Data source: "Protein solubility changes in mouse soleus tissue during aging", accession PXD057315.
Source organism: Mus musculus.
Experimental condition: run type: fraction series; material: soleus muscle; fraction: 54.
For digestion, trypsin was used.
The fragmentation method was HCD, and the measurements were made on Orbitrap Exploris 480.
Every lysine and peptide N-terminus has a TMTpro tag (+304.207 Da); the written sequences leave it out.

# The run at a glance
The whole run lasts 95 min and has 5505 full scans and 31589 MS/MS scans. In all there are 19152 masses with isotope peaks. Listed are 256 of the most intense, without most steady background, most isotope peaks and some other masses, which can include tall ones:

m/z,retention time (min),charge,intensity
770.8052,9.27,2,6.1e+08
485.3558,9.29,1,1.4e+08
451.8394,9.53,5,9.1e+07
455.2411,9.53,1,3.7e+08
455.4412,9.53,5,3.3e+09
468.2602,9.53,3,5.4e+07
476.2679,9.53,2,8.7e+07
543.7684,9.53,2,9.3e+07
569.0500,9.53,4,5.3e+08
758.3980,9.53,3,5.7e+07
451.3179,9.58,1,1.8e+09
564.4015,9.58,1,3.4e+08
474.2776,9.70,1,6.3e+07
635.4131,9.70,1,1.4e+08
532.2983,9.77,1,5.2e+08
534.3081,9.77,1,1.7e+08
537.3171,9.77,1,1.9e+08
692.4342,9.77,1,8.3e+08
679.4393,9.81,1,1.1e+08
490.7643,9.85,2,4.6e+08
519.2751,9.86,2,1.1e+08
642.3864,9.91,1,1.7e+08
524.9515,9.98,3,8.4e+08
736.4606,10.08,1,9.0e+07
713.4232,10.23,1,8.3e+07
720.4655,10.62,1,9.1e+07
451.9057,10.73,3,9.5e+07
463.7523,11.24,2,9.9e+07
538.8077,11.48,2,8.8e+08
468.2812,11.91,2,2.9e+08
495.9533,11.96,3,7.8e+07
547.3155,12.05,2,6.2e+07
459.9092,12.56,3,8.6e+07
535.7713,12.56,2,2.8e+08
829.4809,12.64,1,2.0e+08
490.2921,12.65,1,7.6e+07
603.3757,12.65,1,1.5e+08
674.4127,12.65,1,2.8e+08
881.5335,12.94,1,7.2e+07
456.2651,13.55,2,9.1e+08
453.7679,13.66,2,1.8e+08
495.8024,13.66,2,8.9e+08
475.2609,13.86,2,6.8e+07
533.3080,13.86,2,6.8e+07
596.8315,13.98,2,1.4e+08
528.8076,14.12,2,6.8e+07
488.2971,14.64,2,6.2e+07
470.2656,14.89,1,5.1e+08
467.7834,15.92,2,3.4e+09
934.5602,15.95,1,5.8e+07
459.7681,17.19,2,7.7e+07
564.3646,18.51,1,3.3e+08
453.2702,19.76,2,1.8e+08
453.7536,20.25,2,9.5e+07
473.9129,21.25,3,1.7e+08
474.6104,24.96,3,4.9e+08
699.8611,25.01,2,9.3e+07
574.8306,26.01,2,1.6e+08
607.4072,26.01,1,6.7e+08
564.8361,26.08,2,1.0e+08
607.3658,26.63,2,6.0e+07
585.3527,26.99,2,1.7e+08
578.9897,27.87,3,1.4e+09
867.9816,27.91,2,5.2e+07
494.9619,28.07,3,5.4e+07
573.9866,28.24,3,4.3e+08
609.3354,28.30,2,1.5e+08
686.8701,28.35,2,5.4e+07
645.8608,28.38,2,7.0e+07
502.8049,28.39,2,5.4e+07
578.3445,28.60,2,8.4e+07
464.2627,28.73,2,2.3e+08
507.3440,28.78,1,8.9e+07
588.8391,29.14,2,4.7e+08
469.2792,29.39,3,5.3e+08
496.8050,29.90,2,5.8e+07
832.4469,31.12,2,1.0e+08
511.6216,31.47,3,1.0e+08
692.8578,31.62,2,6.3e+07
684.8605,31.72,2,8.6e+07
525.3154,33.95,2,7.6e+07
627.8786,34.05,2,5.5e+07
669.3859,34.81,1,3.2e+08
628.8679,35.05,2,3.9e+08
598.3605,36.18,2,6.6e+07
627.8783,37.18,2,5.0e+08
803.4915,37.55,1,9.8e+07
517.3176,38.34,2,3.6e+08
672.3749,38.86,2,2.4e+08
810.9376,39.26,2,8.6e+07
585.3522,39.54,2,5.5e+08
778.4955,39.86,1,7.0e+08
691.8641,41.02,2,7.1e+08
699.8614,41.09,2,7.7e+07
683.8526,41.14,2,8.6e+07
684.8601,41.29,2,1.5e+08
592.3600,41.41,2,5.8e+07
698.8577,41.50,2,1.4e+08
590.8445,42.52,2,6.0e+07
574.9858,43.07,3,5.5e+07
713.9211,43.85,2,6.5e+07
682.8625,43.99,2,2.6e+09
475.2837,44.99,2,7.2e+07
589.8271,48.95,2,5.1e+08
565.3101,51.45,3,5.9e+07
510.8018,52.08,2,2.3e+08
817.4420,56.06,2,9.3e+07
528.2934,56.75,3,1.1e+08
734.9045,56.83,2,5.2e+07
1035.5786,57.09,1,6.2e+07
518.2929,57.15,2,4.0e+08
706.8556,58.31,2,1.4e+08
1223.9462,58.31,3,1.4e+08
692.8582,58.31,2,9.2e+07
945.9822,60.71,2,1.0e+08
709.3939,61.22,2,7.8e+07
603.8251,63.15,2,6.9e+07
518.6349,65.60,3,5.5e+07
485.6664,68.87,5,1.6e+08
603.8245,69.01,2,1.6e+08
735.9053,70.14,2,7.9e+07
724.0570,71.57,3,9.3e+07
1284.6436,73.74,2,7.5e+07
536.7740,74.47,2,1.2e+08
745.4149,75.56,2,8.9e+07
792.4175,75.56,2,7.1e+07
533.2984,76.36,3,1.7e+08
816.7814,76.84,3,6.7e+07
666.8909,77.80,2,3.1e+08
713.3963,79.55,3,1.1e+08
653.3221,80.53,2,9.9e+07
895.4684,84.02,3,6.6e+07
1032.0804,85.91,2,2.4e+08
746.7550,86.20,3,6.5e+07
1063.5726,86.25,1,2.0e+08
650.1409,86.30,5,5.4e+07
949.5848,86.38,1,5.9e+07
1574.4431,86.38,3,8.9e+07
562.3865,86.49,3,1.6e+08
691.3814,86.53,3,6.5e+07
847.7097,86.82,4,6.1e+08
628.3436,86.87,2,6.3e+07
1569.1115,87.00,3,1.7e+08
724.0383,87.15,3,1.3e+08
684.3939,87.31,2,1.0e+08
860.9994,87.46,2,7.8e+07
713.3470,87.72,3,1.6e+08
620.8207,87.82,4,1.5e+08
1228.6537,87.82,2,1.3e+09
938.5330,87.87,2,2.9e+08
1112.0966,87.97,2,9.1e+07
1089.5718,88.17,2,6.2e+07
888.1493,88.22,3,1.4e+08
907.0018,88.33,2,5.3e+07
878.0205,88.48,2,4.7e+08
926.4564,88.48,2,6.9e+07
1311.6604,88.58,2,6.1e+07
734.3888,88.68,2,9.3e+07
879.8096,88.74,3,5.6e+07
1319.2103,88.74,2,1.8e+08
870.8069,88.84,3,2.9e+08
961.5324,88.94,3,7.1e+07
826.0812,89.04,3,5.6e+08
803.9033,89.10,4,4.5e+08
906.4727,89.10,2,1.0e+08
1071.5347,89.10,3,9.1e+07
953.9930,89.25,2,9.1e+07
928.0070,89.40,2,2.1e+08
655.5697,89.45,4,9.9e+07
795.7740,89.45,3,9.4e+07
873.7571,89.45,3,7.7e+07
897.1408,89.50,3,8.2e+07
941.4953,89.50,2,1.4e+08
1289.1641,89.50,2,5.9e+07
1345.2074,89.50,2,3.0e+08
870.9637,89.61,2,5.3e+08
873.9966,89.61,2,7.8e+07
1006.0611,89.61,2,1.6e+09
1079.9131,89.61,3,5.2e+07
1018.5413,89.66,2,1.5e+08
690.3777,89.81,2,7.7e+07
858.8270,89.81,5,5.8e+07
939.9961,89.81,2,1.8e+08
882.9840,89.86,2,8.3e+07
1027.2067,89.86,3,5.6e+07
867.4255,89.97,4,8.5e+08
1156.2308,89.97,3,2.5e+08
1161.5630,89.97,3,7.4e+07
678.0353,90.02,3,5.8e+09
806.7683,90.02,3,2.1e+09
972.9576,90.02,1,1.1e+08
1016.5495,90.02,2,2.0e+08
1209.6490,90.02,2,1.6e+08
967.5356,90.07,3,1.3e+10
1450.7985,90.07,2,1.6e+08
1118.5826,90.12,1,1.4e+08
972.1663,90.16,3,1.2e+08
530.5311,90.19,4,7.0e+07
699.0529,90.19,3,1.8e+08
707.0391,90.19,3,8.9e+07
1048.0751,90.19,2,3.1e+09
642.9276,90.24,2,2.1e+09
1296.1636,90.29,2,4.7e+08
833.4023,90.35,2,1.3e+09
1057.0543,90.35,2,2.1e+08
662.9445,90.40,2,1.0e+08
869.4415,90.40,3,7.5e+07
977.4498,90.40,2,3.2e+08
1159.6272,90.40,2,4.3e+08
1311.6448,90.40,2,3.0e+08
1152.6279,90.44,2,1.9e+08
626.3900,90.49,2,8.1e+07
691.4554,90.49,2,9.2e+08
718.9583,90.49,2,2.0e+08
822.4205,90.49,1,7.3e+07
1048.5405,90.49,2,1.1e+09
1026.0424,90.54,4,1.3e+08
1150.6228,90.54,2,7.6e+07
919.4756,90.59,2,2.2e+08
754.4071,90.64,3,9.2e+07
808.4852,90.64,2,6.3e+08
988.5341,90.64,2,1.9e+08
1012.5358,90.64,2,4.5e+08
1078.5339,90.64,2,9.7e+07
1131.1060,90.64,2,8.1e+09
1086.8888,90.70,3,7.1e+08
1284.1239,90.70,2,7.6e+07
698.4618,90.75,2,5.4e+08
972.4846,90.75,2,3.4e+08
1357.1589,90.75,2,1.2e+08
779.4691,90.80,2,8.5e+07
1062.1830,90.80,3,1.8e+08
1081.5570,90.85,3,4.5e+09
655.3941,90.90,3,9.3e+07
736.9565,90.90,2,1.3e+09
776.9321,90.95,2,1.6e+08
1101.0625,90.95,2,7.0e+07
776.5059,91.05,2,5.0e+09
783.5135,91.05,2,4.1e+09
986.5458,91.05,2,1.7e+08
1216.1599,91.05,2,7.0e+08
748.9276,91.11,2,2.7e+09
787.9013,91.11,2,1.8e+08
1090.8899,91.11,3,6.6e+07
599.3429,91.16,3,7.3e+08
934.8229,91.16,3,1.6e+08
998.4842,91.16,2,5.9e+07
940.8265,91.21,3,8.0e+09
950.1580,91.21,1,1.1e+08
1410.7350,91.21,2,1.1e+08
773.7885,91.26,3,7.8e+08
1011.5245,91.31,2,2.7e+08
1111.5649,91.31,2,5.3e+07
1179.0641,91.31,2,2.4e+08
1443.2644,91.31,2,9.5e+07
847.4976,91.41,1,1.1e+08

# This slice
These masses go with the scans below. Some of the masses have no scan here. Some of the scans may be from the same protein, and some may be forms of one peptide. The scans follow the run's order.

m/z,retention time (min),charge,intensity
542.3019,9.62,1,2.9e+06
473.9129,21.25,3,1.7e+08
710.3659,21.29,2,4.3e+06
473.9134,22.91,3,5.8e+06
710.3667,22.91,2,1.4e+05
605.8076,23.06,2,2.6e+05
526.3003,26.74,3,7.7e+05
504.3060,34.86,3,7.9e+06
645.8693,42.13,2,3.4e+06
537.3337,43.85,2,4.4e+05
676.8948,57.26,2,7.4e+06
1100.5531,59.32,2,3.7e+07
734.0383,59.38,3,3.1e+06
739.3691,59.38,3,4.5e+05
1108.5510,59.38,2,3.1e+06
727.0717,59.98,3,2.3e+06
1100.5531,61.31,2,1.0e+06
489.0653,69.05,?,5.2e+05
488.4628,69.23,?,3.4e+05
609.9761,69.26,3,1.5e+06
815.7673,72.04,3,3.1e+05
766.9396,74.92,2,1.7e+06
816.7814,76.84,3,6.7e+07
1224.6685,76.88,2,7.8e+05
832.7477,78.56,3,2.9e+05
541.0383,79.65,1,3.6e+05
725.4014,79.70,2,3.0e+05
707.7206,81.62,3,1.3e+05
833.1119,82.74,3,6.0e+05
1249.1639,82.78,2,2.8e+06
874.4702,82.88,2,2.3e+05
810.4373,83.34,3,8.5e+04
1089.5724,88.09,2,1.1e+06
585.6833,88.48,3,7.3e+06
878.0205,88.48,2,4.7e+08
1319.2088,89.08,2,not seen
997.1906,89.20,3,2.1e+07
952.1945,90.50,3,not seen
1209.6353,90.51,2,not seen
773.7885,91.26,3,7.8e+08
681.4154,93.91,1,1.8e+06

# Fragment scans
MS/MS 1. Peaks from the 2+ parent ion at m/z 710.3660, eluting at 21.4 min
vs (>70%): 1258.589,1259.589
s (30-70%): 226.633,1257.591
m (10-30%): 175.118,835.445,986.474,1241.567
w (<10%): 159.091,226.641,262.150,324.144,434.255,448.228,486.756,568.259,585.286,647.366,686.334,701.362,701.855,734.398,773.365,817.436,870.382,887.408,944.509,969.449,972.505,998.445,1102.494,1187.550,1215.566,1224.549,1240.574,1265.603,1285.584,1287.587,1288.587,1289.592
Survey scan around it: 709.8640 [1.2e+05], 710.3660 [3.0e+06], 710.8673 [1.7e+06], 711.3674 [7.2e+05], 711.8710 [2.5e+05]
Candidates:
- EVNSTHWSR (confident)
Protein: Titin (Ttn, A2ASS6)
Fragment ions: immonium W = 159.091, y1 = 175.118, y2 = 262.150, b1 = 434.255, y3 = 448.228, b6^2 = 486.756, y4-NH3 = 568.259, y4 = 585.286, b3 = 647.366, y5 = 686.334, prec-H2O^2 = 701.362, prec-NH3^2 = 701.855, b4 = 734.398, y6 = 773.365, b5-H2O = 817.436, b5 = 835.445, y7-NH3 = 870.382, y7 = 887.408, a6 = 944.509, y8-NH3 = 969.449, b6 = 972.505, y8 = 986.474

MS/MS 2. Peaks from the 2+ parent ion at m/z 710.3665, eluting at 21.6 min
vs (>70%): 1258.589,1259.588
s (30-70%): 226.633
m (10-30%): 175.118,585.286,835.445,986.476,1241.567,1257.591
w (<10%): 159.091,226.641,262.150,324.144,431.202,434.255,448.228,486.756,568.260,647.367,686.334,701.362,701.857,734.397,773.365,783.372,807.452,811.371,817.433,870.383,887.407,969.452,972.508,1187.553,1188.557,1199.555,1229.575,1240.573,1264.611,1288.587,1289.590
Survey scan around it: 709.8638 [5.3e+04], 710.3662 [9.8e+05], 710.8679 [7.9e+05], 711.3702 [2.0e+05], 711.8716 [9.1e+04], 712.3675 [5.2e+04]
Same precursor as scan 1 and at about the same time. The peaks in common include scan 1's y1, y2, y3, y4, y5, y6, y7 and y8.
Candidates:
- EVNSTHWSR (confident)
Protein: Titin (Ttn, A2ASS6)
Fragment ions: immonium W = 159.091, y1 = 175.118, y2 = 262.150, y3-NH3 = 431.202, b1 = 434.255, y3 = 448.228, b6^2 = 486.756, y4-NH3 = 568.260, y4 = 585.286, b3 = 647.367, y5 = 686.334, prec-H2O^2 = 701.362, prec-NH3^2 = 701.857, b4 = 734.397, y6 = 773.365, a5 = 807.452, b5-H2O = 817.433, b5 = 835.445, y7-NH3 = 870.383, y7 = 887.407, y8-NH3 = 969.452, b6 = 972.508, y8 = 986.476

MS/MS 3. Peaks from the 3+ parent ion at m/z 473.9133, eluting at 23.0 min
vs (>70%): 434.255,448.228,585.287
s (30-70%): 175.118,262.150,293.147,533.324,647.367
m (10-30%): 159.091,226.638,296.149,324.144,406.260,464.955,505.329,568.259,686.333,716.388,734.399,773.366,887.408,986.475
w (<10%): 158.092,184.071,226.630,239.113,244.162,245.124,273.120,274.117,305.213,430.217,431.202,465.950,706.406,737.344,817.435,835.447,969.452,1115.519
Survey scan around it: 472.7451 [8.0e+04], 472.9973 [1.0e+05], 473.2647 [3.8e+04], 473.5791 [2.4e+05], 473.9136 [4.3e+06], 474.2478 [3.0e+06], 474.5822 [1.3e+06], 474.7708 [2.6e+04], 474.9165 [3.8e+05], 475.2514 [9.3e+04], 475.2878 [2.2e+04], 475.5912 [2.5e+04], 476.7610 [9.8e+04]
Same neutral mass as scan 2, in a different charge state. Shared peaks include that scan's y1, y2, y3, y4, y5, y6, y7 and y8.
Candidates:
- EVNSTHWSR (confident)
Protein: Titin (Ttn, A2ASS6)
Fragment ions: y1-NH3 = 158.092, immonium W = 159.091, y1 = 175.118, int. TH = 239.113, y2-NH3 = 245.124, y2 = 262.150, int. WS = 274.117, y4^2 = 293.147, int. HW-CO = 296.149, intact tag = 305.213, int. HW = 324.144, a1 = 406.260, y3-H2O = 430.217, y3-NH3 = 431.202, b1 = 434.255, y3 = 448.228, a2 = 505.329, b2 = 533.324, y4-NH3 = 568.259, y4 = 585.287, b3 = 647.367, y5 = 686.333, a4 = 706.406, b4-H2O = 716.388, b4 = 734.399, y6 = 773.366, b5-H2O = 817.435, b5 = 835.447, y7 = 887.408, y8-NH3 = 969.452, y8 = 986.475

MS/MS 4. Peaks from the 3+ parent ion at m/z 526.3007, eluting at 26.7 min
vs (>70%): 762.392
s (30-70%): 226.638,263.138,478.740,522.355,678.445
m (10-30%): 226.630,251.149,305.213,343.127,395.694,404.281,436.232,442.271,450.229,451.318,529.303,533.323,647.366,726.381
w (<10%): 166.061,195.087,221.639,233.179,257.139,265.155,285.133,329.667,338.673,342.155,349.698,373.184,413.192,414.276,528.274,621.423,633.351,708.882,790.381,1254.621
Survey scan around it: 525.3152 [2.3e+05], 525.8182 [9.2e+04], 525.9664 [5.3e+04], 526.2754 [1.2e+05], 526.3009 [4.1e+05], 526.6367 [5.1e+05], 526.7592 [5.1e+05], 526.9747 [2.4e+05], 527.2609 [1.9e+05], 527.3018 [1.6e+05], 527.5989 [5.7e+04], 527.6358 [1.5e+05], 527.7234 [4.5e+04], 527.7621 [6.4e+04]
Candidates:
- VENDHGVAK (confident)
Protein: Titin (Ttn, A2ASS6)
Fragment ions: int. HG = 195.087, intact tag = 305.213, b1 = 404.281, b5^2 = 450.229, y1 = 451.318, b6^2 = 478.740, y2 = 522.355, b7^2 = 528.274, b2 = 533.323, y3 = 621.423, b3 = 647.366, y4 = 678.445, b4 = 762.392

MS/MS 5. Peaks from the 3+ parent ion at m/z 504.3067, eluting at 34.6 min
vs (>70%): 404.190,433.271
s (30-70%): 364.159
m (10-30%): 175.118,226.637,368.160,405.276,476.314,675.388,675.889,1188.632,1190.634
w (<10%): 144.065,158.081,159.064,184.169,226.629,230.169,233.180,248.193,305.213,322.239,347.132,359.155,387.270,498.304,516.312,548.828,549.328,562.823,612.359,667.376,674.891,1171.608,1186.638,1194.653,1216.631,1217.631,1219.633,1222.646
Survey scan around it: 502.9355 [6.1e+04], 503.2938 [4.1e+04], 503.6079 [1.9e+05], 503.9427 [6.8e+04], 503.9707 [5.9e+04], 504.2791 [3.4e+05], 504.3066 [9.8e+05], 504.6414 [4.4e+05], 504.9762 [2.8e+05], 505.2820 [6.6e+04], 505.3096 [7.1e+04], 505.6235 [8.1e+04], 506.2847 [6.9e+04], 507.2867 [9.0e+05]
Candidates:
- EKEEVIR (fairly confident)
Protein: Titin (Ttn, A2ASS6)
Fragment ions: y1 = 175.118, intact tag = 305.213, y3 = 387.270, b3^2 = 498.304, y4 = 516.312, b4^2 = 562.823, b5^2 = 612.359

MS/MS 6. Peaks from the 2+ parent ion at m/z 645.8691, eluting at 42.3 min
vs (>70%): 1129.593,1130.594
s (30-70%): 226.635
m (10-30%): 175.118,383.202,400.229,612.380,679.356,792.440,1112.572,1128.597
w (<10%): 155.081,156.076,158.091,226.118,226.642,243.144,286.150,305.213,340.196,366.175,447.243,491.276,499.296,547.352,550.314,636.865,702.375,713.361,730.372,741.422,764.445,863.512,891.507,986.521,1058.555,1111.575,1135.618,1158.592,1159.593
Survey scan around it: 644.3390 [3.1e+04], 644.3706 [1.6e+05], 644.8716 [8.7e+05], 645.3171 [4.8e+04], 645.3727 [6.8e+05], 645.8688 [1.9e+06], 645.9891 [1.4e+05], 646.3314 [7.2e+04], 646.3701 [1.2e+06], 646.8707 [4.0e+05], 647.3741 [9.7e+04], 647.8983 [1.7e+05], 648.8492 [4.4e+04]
Candidates:
- GSTELVPGAR (confident)
Protein: Titin (Ttn, A2ASS6)
Fragment ions: y1-NH3 = 158.091, y1 = 175.118, int. PGA = 226.118, y3-NH3 = 286.150, intact tag = 305.213, y4-NH3 = 383.202, y4 = 400.229, y5 = 499.296, b3 = 550.314, y6 = 612.380, prec-H2O^2 = 636.865, b4 = 679.356, y7 = 741.422, a5 = 764.445, b5 = 792.440, a6 = 863.512, b6 = 891.507

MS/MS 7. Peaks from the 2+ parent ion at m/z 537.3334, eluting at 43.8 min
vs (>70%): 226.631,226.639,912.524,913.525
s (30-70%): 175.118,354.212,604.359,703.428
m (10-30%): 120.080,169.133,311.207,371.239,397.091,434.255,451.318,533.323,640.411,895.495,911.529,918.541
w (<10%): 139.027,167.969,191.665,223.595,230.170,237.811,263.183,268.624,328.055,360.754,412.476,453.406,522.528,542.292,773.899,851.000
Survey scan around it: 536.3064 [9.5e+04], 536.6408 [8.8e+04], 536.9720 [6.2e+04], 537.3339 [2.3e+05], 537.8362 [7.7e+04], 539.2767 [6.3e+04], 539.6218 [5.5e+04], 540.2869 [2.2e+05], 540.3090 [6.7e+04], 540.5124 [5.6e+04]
Candidates:
- EVAVPVR (fairly confident)
Protein: Titin (Ttn, A2ASS6)
Fragment ions: y1 = 175.118, y3-NH3 = 354.212, y3 = 371.239, b1 = 434.255, b2 = 533.323, b3 = 604.359, y6 = 640.411, b4 = 703.428

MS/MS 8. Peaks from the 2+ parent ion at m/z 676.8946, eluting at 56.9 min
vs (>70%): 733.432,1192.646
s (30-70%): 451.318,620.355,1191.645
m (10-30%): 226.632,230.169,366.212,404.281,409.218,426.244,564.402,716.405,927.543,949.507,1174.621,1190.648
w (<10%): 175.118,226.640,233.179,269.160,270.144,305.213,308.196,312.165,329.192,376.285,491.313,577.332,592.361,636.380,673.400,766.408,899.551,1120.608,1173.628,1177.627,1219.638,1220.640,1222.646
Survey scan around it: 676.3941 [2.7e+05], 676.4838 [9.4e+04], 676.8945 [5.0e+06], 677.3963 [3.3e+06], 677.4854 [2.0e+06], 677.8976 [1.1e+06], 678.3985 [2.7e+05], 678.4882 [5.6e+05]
Candidates:
- VSEPPLPPGR (confident)
Protein: Titin (Ttn, A2ASS6)
Fragment ions: y1 = 175.118, intact tag = 305.213, int. PPL = 308.196, y3-NH3 = 312.165, y3 = 329.192, a1 = 376.285, b1 = 404.281, y4-NH3 = 409.218, y4 = 426.244, b2 = 491.313, a3 = 592.361, b3 = 620.355, y6 = 636.380, y7-NH3 = 716.405, y7 = 733.432, a6 = 899.551, b6 = 927.543, y9 = 949.507

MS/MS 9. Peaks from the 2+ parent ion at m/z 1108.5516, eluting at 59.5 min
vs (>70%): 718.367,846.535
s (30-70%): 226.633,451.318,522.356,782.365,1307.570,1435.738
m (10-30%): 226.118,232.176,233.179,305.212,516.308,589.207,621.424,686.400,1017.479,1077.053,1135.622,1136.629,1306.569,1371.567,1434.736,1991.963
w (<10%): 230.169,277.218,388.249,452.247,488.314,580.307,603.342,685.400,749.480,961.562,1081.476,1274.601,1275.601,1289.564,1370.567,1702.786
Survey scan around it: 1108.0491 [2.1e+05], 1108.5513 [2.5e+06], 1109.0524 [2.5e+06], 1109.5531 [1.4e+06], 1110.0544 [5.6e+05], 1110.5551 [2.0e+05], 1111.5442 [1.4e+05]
Candidates:
- M[Oxidation]GASDPSDSSDPQVAK (confident)
Protein: Titin (Ttn, A2ASS6)
Fragment ions: int. PQ = 226.118, intact tag = 305.212, y1 = 451.318, b1 = 452.247, b3-CH4SO = 516.308, y2 = 522.356, b3 = 580.307, int. PSDSSD = 589.207, b4-CH4SO = 603.342, y3 = 621.424, b5-CH4SO = 718.367, y4 = 749.480, b5 = 782.365, y5 = 846.535, y6 = 961.562, b8-CH4SO = 1017.479, b8 = 1081.476, y8 = 1135.622, y8 isotope = 1136.629, b11-CH4SO = 1306.569, b11 = 1370.567, y11 = 1434.736, y11 isotope = 1435.738

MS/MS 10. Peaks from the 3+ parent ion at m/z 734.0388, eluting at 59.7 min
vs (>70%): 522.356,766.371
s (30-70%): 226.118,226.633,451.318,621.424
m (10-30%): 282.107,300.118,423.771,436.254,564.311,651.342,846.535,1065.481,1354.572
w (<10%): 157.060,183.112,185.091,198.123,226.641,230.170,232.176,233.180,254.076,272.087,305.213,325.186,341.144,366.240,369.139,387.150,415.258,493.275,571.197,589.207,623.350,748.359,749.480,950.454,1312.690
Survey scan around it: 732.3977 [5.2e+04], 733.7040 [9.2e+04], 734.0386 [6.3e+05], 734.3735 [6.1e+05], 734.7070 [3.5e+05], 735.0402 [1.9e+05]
Compared with scan 9, the neutral mass is about 15.99 Da lighter. The peaks in common include that scan's y1, y2, y3, y4 and y5. Shifted by that mass: that scan's b1 to 436.254, b3 to 564.311, b5 to 766.371, b8 to 1065.481, b11 to 1354.572.
Candidates:
- MGASDPSDSSDPQVAK (confident)
Protein: Titin (Ttn, A2ASS6)
Fragment ions: int. PS = 185.091, int. PQ-CO = 198.123, int. PQ = 226.118, int. SDP-H2O = 282.107, int. SDP = 300.118, intact tag = 305.213, int. PQV = 325.186, int. DPQ = 341.144, int. SDPS = 387.150, y5-NH3^2 = 415.258, y5^2 = 423.771, b1 = 436.254, y1 = 451.318, b2 = 493.275, y2 = 522.356, b3 = 564.311, int. PSDSSD = 589.207, y3 = 621.424, a4 = 623.350, b4 = 651.342, b5-H2O = 748.359, y4 = 749.480, b5 = 766.371, y5 = 846.535, b7 = 950.454, b8 = 1065.481, b11 = 1354.572

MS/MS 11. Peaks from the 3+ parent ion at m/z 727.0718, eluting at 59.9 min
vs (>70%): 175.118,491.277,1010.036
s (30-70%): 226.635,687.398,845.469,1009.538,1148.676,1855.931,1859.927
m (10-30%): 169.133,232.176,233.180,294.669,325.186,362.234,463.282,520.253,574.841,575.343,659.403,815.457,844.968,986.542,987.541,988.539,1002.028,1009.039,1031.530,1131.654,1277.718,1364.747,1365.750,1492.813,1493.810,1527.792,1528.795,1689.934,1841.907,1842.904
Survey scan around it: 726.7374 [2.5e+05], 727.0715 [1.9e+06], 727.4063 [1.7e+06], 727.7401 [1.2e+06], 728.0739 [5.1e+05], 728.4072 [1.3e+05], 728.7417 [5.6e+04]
Candidates:
- GEPVQSEPVKMVDR (confident)
Protein: Titin (Ttn, A2ASS6)
Fragment ions: y1 = 175.118, int. PVQ = 325.186, b1 = 362.234, a2 = 463.282, b2 = 491.277, y4 = 520.253, y7^2 = 574.841, y7^2 isotope = 575.343, a4 = 659.403, b4 = 687.398, b5 = 815.457, y12^2 = 844.968, y12^2 isotope = 845.469, b7 = 1031.530, y7-NH3 = 1131.654, y7 = 1148.676, y8 = 1277.718, y9 = 1364.747, y9 isotope = 1365.750, y10 = 1492.813, y10 isotope = 1493.810

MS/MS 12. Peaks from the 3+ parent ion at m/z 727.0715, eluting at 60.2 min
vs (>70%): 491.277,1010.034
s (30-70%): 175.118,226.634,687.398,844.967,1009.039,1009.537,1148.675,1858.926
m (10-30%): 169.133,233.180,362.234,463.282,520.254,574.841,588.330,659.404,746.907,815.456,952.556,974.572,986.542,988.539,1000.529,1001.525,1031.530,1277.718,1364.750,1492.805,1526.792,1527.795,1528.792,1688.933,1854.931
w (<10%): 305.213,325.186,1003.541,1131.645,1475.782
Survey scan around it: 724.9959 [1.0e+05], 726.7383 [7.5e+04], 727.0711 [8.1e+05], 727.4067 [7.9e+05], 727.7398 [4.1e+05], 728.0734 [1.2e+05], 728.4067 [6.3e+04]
Same precursor as scan 11 and at about the same time. Recurring here: scan 11's y1, y4, y7, y7^2, y8, y9, y10 and y12^2.
Candidates:
- GEPVQSEPVKMVDR (confident)
Protein: Titin (Ttn, A2ASS6)
Fragment ions: y1 = 175.118, intact tag = 305.213, int. PVQ = 325.186, b1 = 362.234, a2 = 463.282, b2 = 491.277, y4 = 520.254, y7^2 = 574.841, b3 = 588.330, a4 = 659.404, b4 = 687.398, y10^2 = 746.907, b5 = 815.456, y12^2 = 844.967, y5 = 952.556, a7 = 1003.541, b7 = 1031.530, y7-NH3 = 1131.645, y7 = 1148.675, y8 = 1277.718, y9 = 1364.750, y10-NH3 = 1475.782, y10 = 1492.805, y12 = 1688.933

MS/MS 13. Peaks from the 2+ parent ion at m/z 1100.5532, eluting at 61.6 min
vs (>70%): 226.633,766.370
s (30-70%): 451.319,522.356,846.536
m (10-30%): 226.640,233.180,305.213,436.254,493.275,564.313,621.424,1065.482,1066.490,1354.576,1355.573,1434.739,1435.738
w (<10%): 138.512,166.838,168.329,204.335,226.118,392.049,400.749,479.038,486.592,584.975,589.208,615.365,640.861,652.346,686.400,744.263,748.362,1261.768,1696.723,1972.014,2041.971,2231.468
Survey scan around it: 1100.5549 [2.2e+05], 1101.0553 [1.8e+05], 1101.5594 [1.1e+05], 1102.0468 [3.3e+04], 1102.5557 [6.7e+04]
Same neutral mass as scan 10, at another charge, but 2 min later. Shared peaks include scan 10's b3, b5, b8, b11, y1, y2, y3 and y5.
Candidates:
- MGASDPSDSSDPQVAK (confident)
Protein: Titin (Ttn, A2ASS6)
Fragment ions: int. PQ = 226.118, intact tag = 305.213, b1 = 436.254, y1 = 451.319, b2 = 493.275, y2 = 522.356, b3 = 564.313, int. PSDSSD = 589.208, y3 = 621.424, b5-H2O = 748.362, b5 = 766.370, y5 = 846.536, b8 = 1065.482, b8 isotope = 1066.490, b11 = 1354.576, b11 isotope = 1355.573, y11 = 1434.739, y11 isotope = 1435.738

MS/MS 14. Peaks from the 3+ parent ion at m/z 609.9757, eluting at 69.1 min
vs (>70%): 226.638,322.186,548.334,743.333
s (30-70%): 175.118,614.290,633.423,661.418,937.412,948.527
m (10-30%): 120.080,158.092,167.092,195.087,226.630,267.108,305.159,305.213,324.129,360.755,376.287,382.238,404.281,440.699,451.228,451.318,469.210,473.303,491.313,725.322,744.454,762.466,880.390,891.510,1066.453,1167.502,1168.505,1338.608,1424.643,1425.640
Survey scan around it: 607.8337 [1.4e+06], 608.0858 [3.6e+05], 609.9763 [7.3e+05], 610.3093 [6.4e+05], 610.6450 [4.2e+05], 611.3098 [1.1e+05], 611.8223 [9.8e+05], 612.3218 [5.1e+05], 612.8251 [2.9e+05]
Candidates:
- VSGLTEGHEYEFR (confident)
Protein: Titin (Ttn, A2ASS6)
Fragment ions: immonium F = 120.080, y1-NH3 = 158.092, int. GH-CO = 167.092, y1 = 175.118, int. GH = 195.087, int. HE = 267.108, y2-NH3 = 305.159, intact tag = 305.213, y2 = 322.186, int. EGH = 324.129, a1 = 376.287, b1 = 404.281, y6^2 = 440.699, y3 = 451.228, y7^2 = 469.210, b2-H2O = 473.303, b2 = 491.313, b3 = 548.334, y4 = 614.290, a4 = 633.423, b4 = 661.418, y5-H2O = 725.322, y5 = 743.333, b5-H2O = 744.454, b5 = 762.466, y6 = 880.390, b6 = 891.510, y7 = 937.412, b7 = 948.527, y8 = 1066.453, y9 = 1167.502, y9 isotope = 1168.505, y12 = 1424.643, y12 isotope = 1425.640

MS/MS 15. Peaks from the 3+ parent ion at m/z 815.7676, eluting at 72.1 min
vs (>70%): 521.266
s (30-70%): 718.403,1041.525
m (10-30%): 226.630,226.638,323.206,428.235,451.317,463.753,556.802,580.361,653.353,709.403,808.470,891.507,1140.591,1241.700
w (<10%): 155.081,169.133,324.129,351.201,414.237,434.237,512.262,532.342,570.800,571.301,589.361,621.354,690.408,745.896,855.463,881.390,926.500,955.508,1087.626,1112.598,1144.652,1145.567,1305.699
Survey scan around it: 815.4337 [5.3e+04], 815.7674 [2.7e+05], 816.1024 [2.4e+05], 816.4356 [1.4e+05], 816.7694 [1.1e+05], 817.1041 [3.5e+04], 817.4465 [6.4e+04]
Candidates:
- AGVGEHADVPGPVM[Oxidation]VEEK (confident)
Protein: Titin (Ttn, A2ASS6)
Fragment ions: int. PG = 155.081, int. GEH = 324.129, int. VPGP = 351.201, b6^2 = 428.235, y1 = 451.317, b7^2 = 463.753, b8-H2O^2 = 512.262, b8^2 = 521.266, b3 = 532.342, b9^2 = 570.800, b9^2 isotope = 571.301, y2 = 580.361, b4 = 589.361, y9-CH4SO^2 = 621.354, y9^2 = 653.353, a5 = 690.408, y3 = 709.403, b5 = 718.403, b13^2 = 745.896, y4 = 808.470, b6 = 855.463, y5-CH4SO = 891.507, b7 = 926.500, y5 = 955.508, b8 = 1041.525, y7-CH4SO = 1087.626, a9 = 1112.598, b9 = 1140.591, y8-CH4SO = 1144.652, y9-CH4SO = 1241.700, y9 = 1305.699

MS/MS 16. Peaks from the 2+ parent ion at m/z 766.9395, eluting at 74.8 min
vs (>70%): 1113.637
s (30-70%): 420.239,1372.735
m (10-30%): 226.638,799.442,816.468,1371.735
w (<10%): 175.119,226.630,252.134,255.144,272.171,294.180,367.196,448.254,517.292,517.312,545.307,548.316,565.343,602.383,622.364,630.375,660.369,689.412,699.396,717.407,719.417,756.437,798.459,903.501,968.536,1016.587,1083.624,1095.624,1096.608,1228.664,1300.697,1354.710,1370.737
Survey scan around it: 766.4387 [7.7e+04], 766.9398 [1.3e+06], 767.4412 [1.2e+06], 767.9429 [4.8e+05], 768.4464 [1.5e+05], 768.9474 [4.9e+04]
Candidates:
- DPISPPGPPVPR (confident)
Protein: Titin (Ttn, A2ASS6)
Fragment ions: y1 = 175.119, int. PPG = 252.134, y2-NH3 = 255.144, y2 = 272.171, int. PPV = 294.180, b1 = 420.239, int. PGPPV = 448.254, b2 = 517.292, int. PPGPPV = 545.307, y5-NH3 = 548.316, y5 = 565.343, a3 = 602.383, y6 = 622.364, b3 = 630.375, a4 = 689.412, b4-H2O = 699.396, b4 = 717.407, y7 = 719.417, y8-NH3 = 799.442, y8 = 816.468, y9 = 903.501, b7 = 968.536, y10 = 1016.587, y11-H2O = 1095.624, y11-NH3 = 1096.608, y11 = 1113.637

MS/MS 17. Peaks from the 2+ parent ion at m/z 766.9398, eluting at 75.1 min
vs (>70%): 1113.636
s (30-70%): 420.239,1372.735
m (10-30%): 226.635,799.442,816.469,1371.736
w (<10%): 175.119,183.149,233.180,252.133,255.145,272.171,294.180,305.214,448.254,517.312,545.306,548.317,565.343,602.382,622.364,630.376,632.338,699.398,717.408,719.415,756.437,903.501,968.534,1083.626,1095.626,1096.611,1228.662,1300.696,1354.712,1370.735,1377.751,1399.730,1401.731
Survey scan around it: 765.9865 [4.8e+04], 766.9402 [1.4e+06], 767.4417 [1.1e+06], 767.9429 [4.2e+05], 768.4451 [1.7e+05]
The same precursor as scan 16 and at about the same time. The peaks in common include that scan's y1, y2, y5, y6, y7, y8, y9 and y11.
Candidates:
- DPISPPGPPVPR (confident)
Protein: Titin (Ttn, A2ASS6)
Fragment ions: y1 = 175.119, int. PPG = 252.133, y2-NH3 = 255.145, y2 = 272.171, int. PPV = 294.180, intact tag = 305.214, b1 = 420.239, int. PGPPV = 448.254, int. PPGPPV = 545.306, y5-NH3 = 548.317, y5 = 565.343, a3 = 602.382, y6 = 622.364, b3 = 630.376, b4-H2O = 699.398, b4 = 717.408, y7 = 719.415, y8-NH3 = 799.442, y8 = 816.469, y9 = 903.501, b7 = 968.534, y11-H2O = 1095.626, y11-NH3 = 1096.611, y11 = 1113.636

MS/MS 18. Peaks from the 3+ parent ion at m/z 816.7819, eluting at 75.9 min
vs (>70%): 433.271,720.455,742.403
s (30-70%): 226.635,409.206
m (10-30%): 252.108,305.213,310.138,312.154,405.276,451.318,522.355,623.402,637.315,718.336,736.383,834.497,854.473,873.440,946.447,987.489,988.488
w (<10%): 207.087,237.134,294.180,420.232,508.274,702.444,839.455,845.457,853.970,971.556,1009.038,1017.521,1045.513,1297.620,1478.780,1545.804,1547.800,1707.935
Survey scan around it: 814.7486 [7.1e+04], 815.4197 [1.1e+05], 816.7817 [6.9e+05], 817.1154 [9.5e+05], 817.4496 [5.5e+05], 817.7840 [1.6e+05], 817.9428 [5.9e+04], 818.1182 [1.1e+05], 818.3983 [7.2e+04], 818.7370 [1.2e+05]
Candidates:
- QPPDPPVDVEVHNPTAK (confident)
Protein: Titin (Ttn, A2ASS6)
Fragment ions: int. VH = 237.134, int. HN = 252.108, int. PPV = 294.180, intact tag = 305.213, int. PPD = 310.138, int. PVD = 312.154, a1 = 405.276, int. DPPV = 409.206, b1 = 433.271, y1 = 451.318, int. PPVDV = 508.274, y2 = 522.355, y3 = 623.402, int. PPVDVE = 637.315, y4-H2O = 702.444, y4 = 720.455, b4 = 742.403, y5 = 834.497, b5 = 839.455, y13-NH3^2 = 845.457, y13^2 = 853.970, y13^2 isotope = 854.473, y6 = 971.556

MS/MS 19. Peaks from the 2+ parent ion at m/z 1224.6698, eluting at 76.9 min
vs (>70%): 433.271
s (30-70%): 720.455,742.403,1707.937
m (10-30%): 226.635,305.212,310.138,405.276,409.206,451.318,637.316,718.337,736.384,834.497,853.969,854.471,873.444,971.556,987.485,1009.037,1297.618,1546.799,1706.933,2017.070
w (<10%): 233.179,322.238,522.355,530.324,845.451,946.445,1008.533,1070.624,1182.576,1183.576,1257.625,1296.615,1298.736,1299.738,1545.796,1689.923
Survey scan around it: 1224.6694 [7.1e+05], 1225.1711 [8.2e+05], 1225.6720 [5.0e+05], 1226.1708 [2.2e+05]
Same neutral mass as scan 18, in a different charge state. Shared peaks include that scan's b1, b4, y1, y2, y4, y5, y6 and y13^2.
Candidates:
- QPPDPPVDVEVHNPTAK (confident)
Protein: Titin (Ttn, A2ASS6)
Fragment ions: intact tag = 305.212, int. PPD = 310.138, a1 = 405.276, int. DPPV = 409.206, b1 = 433.271, y1 = 451.318, y2 = 522.355, b2 = 530.324, int. PPVDVE = 637.316, y4 = 720.455, b4 = 742.403, y5 = 834.497, y13-NH3^2 = 845.451, y13^2 = 853.969, y6 = 971.556, y16^2 = 1008.533, y7 = 1070.624, y9 = 1298.736, y9 isotope = 1299.738, y13 = 1706.933

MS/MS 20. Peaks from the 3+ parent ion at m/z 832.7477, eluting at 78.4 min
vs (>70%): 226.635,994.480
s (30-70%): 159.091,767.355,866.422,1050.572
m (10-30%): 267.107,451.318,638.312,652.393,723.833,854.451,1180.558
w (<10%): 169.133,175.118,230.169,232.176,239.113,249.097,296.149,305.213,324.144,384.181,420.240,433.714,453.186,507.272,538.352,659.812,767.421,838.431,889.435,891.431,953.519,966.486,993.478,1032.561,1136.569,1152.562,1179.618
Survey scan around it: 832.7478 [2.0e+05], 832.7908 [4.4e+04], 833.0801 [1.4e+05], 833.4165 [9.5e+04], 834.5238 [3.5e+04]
Candidates:
- DSMEVQWHEPVSDGGSK (confident)
Protein: Titin (Ttn, A2ASS6)
Fragment ions: immonium W = 159.091, int. HE-CO = 239.113, int. HE-H2O = 249.097, int. HE = 267.107, int. WH-CO = 296.149, intact tag = 305.213, int. WH = 324.144, b1 = 420.240, y1 = 451.318, int. WHE = 453.186, b2 = 507.272, y2 = 538.352, b3 = 638.312, y4 = 652.393, b9^2 = 723.833, b4 = 767.355, y5 = 767.421, a5 = 838.431, y6 = 854.451, b5 = 866.422, y7 = 953.519, a6 = 966.486, b6 = 994.480, y8-H2O = 1032.561, y8 = 1050.572, a7 = 1152.562, y9 = 1179.618, b7 = 1180.558

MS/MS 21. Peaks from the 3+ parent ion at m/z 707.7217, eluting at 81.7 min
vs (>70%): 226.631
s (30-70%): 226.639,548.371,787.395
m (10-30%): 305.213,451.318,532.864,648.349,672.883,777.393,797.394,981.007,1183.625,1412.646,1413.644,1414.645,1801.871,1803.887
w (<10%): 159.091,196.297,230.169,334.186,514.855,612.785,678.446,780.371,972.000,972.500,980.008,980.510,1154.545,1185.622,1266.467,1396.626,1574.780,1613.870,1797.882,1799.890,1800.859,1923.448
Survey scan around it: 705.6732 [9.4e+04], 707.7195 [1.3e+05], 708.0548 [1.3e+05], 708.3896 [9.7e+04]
Candidates:
- DEVEPPRISMDPK (fairly confident)
Protein: Titin (Ttn, A2ASS6)
Fragment ions: intact tag = 305.213, y1 = 451.318, y2 = 548.371, b3 = 648.349, y9^2 = 672.883, b4 = 777.393, b11^2 = 787.395

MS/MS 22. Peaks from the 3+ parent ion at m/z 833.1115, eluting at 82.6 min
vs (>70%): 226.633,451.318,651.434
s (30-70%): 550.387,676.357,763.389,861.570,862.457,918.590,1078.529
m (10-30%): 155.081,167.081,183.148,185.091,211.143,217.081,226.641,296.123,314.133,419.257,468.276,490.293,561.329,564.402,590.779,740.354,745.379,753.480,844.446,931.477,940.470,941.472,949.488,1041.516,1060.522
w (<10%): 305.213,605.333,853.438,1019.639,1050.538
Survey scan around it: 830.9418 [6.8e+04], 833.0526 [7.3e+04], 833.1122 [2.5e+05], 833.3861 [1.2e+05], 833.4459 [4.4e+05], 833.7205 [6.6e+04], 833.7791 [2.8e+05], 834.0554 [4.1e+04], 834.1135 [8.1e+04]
Candidates:
- NAADSVSEPSESTGPITVK (confident)
Protein: Titin (Ttn, A2ASS6)
Fragment ions: int. GP = 155.081, int. PS-H2O = 167.081, int. PI-CO = 183.148, int. PS = 185.091, int. PI = 211.143, int. SE = 217.081, int. SEP-H2O = 296.123, intact tag = 305.213, int. SEP = 314.133, b1 = 419.257, y1 = 451.318, b2 = 490.293, y2 = 550.387, b3 = 561.329, y3 = 651.434, b4 = 676.357, b5-H2O = 745.379, b5 = 763.389, b6-H2O = 844.446, y5 = 861.570, b6 = 862.457, y6 = 918.590, b7-H2O = 931.477, b7 = 949.488, y7 = 1019.639, a8 = 1050.538, b8-H2O = 1060.522, b8 = 1078.529

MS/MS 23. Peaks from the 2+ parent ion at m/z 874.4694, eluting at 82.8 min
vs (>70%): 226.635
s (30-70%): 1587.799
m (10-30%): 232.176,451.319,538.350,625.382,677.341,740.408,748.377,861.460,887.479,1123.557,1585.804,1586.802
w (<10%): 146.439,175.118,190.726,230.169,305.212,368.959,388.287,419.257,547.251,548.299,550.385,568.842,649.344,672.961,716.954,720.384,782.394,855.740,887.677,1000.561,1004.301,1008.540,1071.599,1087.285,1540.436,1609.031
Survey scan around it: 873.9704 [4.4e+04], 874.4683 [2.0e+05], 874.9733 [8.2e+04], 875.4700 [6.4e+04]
Candidates:
- NEEAIFDSSK (confident)
Protein: Titin (Ttn, A2ASS6)
Fragment ions: intact tag = 305.212, b1 = 419.257, y1 = 451.319, y2 = 538.350, b2 = 548.299, y3 = 625.382, a3 = 649.344, b3 = 677.341, a4 = 720.384, y4 = 740.408, b4 = 748.377, b5 = 861.460, y5 = 887.479, y6 = 1000.561, y7 = 1071.599, b7 = 1123.557

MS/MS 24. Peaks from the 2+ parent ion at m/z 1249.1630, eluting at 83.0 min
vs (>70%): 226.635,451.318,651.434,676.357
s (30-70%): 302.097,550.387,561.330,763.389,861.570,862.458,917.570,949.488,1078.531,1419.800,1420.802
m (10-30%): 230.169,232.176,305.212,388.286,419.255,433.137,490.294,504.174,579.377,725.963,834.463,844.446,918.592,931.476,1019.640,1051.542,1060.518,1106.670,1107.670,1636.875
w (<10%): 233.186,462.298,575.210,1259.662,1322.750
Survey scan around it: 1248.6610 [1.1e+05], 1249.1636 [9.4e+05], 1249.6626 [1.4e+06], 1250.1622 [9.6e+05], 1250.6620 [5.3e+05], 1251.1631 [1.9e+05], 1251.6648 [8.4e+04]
The same neutral mass as scan 22, at another charge and at about the same time. Shared peaks include that scan's b7, b8, y1, y2, y3, y5, y6 and y7.
Candidates:
- NAADSVSEPSESTGPITVK (confident)
Protein: Titin (Ttn, A2ASS6)
Fragment ions: intact tag = 305.212, b1 = 419.255, y1 = 451.318, a2 = 462.298, b2 = 490.294, y2 = 550.387, b3 = 561.330, y3 = 651.434, b4 = 676.357, b5 = 763.389, a6 = 834.463, b6-H2O = 844.446, y5 = 861.570, b6 = 862.458, y6 = 918.592, b7-H2O = 931.476, b7 = 949.488, y7 = 1019.640, b8-H2O = 1060.518, b8 = 1078.531, y8 = 1106.670, y10 = 1322.750, y11 = 1419.800, y11 isotope = 1420.802

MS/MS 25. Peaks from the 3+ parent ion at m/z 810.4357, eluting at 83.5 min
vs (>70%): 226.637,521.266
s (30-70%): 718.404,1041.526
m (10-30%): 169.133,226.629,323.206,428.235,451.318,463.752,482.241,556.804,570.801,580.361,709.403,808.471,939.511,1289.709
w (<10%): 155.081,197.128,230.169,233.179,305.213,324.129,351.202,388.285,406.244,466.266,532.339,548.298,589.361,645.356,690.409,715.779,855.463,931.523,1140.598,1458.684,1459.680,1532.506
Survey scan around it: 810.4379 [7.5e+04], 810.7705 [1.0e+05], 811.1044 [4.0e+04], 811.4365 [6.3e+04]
Compared with scan 15, this peptide measures about 16.00 Da lighter. Recurring here: that scan's b8, b8^2, b9, b9^2, y1, y2, y3 and y4. Shifted by that mass, divided by the ion's charge: that scan's y5 to 939.511, y9 to 1289.709, y9^2 to 645.356.
Candidates:
- AGVGEHADVPGPVMVEEK (confident)
Protein: Titin (Ttn, A2ASS6)
Fragment ions: int. PG = 155.081, int. VP-CO = 169.133, int. VP = 197.128, intact tag = 305.213, int. GEH = 324.129, int. VPGP = 351.202, b6^2 = 428.235, y1 = 451.318, b7^2 = 463.752, int. PGPVM = 482.241, b8^2 = 521.266, b3 = 532.339, b9^2 = 570.801, y2 = 580.361, b4 = 589.361, y9^2 = 645.356, a5 = 690.409, y3 = 709.403, b5 = 718.404, y4 = 808.471, b6 = 855.463, y5 = 939.511, b8 = 1041.526, b9 = 1140.598, y9 = 1289.709

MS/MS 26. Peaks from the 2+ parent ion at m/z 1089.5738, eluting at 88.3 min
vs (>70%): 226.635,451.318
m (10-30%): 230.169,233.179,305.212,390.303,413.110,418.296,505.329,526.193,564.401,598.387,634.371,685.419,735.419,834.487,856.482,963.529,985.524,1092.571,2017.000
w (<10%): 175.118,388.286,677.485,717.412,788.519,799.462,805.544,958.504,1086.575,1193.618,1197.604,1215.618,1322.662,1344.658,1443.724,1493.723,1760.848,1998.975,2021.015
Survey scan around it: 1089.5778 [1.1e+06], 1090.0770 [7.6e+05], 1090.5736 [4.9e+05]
Candidates:
- LSETVEETEGNSFK (confident)
Protein: Titin (Ttn, A2ASS6)
Fragment ions: intact tag = 305.212, a1 = 390.303, b1 = 418.296, y1 = 451.318, b2 = 505.329, y2 = 598.387, b3 = 634.371, y3 = 685.419, b4-H2O = 717.412, b4 = 735.419, y4 = 799.462, b5 = 834.487, y5 = 856.482, b6 = 963.529, y6 = 985.524, y7 = 1086.575, b7 = 1092.571, b8 = 1193.618, y8-H2O = 1197.604, y8 = 1215.618, b9 = 1322.662, y9 = 1344.658, y10 = 1443.724, b11 = 1493.723, y13 = 1760.848

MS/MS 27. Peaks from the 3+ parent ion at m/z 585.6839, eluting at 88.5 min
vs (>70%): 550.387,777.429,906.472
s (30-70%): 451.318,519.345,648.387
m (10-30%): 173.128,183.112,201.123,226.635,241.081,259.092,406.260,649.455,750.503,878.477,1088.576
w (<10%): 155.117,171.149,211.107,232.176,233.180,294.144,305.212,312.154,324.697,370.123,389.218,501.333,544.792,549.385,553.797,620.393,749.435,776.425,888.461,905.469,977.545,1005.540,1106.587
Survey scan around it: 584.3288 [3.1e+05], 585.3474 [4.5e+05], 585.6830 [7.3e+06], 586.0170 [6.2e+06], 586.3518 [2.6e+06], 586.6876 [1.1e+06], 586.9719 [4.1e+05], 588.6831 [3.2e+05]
Candidates:
- TLEEEVTVVK (confident)
Protein: Titin (Ttn, A2ASS6)
Fragment ions: int. VT-CO = 173.128, int. VT-H2O = 183.112, int. VT = 201.123, int. EE-H2O = 241.081, int. EE = 259.092, intact tag = 305.212, b1 = 406.260, y1 = 451.318, b2-H2O = 501.333, b2 = 519.345, y2 = 550.387, a3 = 620.393, b3 = 648.387, y3 = 649.455, a4 = 749.435, y4 = 750.503, b4 = 777.429, a5 = 878.477, b5-H2O = 888.461, b5 = 906.472, a6 = 977.545, b6 = 1005.540, b7-H2O = 1088.576, b7 = 1106.587

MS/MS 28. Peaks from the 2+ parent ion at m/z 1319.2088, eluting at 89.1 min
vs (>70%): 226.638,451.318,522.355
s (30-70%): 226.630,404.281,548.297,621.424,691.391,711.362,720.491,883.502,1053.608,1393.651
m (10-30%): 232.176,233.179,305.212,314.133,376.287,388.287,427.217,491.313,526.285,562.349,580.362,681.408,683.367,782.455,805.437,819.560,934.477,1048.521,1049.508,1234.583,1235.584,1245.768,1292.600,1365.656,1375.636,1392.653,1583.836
Candidates:
- VSAENENGEGTPSEIVVVAK (confident)
Protein: Titin (Ttn, A2ASS6)
Fragment ions: intact tag = 305.212, int. PSE = 314.133, a1 = 376.287, b1 = 404.281, int. PSEI = 427.217, y1 = 451.318, b2 = 491.313, y2 = 522.355, int. PSEIV = 526.285, b3 = 562.349, y3 = 621.424, b4 = 691.391, y4 = 720.491, b5 = 805.437, y5 = 819.560, b6 = 934.477, b7 = 1048.521, b9 = 1234.583, y9 = 1245.768, b11-NH3 = 1375.636, b11 = 1392.653

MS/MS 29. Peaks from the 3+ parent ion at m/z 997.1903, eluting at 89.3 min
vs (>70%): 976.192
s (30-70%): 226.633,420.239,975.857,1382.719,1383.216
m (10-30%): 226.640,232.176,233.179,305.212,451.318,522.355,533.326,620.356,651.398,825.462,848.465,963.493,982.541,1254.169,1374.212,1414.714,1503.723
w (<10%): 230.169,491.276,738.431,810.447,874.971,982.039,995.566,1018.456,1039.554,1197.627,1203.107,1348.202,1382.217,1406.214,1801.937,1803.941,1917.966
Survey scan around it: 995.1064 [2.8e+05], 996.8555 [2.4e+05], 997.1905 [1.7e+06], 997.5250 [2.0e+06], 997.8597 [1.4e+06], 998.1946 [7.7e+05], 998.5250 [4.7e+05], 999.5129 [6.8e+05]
Candidates:
- DLSIDDTSQIRVEAM[Oxidation]GISSEAK (confident)
Protein: Titin (Ttn, A2ASS6)
Fragment ions: intact tag = 305.212, b1 = 420.239, y1 = 451.318, y2 = 522.355, b2 = 533.326, b3 = 620.356, y3 = 651.398, y4 = 738.431, y5 = 825.462, b5 = 848.465, b6 = 963.493, prec-CH4SO^3 = 975.857, prec-CH4SO^3 isotope = 976.192, y7 = 995.566

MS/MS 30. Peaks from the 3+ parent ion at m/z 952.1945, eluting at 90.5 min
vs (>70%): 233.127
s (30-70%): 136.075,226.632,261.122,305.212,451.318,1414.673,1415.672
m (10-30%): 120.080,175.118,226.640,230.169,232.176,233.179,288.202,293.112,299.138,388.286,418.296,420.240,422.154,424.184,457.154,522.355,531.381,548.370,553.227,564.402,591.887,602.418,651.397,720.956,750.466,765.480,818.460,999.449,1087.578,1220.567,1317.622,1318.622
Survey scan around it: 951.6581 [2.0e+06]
Candidates:
- IIAYVSGKPPPTVTWSMNER (fairly confident)
Protein: Titin (Ttn, A2ASS6)
Fragment ions: immonium Y = 136.075, y1 = 175.118, intact tag = 305.212, b1 = 418.296, b2 = 531.381, b3 = 602.418, b8^2 = 720.956, b4 = 765.480, y10 = 1220.567, y11 = 1317.622, y11 isotope = 1318.622, y12 = 1414.673, y12 isotope = 1415.672

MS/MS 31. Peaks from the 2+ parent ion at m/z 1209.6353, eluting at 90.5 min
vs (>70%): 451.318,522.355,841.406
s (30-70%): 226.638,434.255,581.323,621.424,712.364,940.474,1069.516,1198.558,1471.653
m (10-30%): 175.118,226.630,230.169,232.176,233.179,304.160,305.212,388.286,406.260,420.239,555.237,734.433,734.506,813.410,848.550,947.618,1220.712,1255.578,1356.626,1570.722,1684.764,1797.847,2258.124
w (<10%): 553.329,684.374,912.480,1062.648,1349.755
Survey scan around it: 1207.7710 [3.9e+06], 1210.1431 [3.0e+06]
Candidates:
- EFMEVEEGTDVNIVAK (confident)
Protein: Titin (Ttn, A2ASS6)
Fragment ions: intact tag = 305.212, a1 = 406.260, b1 = 434.255, y1 = 451.318, y2 = 522.355, a2 = 553.329, b2 = 581.323, y3 = 621.424, a3 = 684.374, b3 = 712.364, y4 = 734.506, a4 = 813.410, b4 = 841.406, y5 = 848.550, a5 = 912.480, b5 = 940.474, y6 = 947.618, y7 = 1062.648, b6 = 1069.516, b7 = 1198.558, y9 = 1220.712, b8 = 1255.578, y10 = 1349.755, b9 = 1356.626, b10 = 1471.653, b11 = 1570.722, b12 = 1684.764, b13 = 1797.847

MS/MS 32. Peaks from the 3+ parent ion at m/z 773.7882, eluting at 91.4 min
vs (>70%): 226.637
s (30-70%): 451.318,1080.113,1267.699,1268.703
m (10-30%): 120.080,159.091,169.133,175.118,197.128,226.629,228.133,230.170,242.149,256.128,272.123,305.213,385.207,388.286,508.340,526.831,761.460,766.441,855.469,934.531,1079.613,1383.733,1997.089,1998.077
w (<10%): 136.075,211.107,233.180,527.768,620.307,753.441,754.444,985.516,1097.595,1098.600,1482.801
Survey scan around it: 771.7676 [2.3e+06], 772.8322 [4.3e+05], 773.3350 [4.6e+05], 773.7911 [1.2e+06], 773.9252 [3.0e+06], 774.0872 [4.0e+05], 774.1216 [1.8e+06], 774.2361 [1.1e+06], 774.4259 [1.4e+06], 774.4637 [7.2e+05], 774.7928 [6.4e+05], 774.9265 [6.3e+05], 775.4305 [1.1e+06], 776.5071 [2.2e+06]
Candidates:
- TKVDGLLEGLTYVFR (fairly confident)
Protein: Titin (Ttn, A2ASS6)
Fragment ions: immonium F = 120.080, immonium Y = 136.075, y1 = 175.118, intact tag = 305.213, b4^2 = 526.831, b9^2 = 761.460, y7 = 855.469, y9 = 1097.595, y9 isotope = 1098.600, y11 = 1267.699, y11 isotope = 1268.703

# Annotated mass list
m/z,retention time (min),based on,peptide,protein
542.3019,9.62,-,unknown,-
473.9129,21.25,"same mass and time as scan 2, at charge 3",EVNSTHWSR,Ttn
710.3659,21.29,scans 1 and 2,EVNSTHWSR,Ttn
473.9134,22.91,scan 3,EVNSTHWSR,Ttn
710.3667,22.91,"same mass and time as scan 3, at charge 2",EVNSTHWSR,Ttn
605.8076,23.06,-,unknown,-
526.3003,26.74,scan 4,VENDHGVAK,Ttn
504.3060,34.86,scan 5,EKEEVIR,Ttn
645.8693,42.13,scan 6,GSTELVPGAR,Ttn
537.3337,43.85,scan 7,EVAVPVR,Ttn
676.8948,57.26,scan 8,VSEPPLPPGR,Ttn
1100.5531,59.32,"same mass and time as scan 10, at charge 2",MGASDPSDSSDPQVAK,Ttn
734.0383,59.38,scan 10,MGASDPSDSSDPQVAK,Ttn
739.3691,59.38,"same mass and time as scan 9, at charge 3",M[Oxidation]GASDPSDSSDPQVAK,Ttn
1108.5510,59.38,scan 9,M[Oxidation]GASDPSDSSDPQVAK,Ttn
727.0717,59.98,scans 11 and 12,GEPVQSEPVKMVDR,Ttn
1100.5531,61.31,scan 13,MGASDPSDSSDPQVAK,Ttn
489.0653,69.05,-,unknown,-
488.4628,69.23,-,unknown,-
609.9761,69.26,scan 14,VSGLTEGHEYEFR,Ttn
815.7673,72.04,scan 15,AGVGEHADVPGPVM[Oxidation]VEEK,Ttn
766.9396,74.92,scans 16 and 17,DPISPPGPPVPR,Ttn
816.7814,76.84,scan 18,QPPDPPVDVEVHNPTAK,Ttn
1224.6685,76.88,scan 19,QPPDPPVDVEVHNPTAK,Ttn
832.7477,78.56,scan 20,DSMEVQWHEPVSDGGSK,Ttn
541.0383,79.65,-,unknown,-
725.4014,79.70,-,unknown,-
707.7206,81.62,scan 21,DEVEPPRISMDPK,Ttn
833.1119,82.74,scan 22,NAADSVSEPSESTGPITVK,Ttn
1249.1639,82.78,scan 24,NAADSVSEPSESTGPITVK,Ttn
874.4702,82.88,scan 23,NEEAIFDSSK,Ttn
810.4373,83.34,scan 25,AGVGEHADVPGPVMVEEK,Ttn
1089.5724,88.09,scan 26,LSETVEETEGNSFK,Ttn
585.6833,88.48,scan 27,TLEEEVTVVK,Ttn
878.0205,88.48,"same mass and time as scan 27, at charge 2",TLEEEVTVVK,Ttn
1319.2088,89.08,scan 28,VSAENENGEGTPSEIVVVAK,Ttn
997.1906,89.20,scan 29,DLSIDDTSQIRVEAM[Oxidation]GISSEAK,Ttn
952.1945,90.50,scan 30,IIAYVSGKPPPTVTWSMNER,Ttn
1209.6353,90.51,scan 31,EFMEVEEGTDVNIVAK,Ttn
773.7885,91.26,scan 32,TKVDGLLEGLTYVFR,Ttn
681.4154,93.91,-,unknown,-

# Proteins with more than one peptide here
- Scans 1, 2, 3, 4, 5, 6, 7, 8, 9, 10, 11, 12, 13, 14, 15, 16, 17, 18, 19, 20, 21, 22, 23, 24, 25, 26, 27, 28, 29, 30, 31 and 32: 23 peptides of Titin (Ttn, A2ASS6). These scans cover residues 6534-6540, 8699-8708, 9143-9156, 10762-10768, 13006-13015, 13778-13799, 14464-14473, 16367-16383, 16572-16580, 16731-16739, 16750-16764, 16787-16798, 17913-17928, 18333-18352, 21744-21763, 22344-22357, 23505-23517, 24144-24160, 24325-24337, 24708-24725, 27081-27090, 27552-27570 and 27952-27967 of its 35213 residues.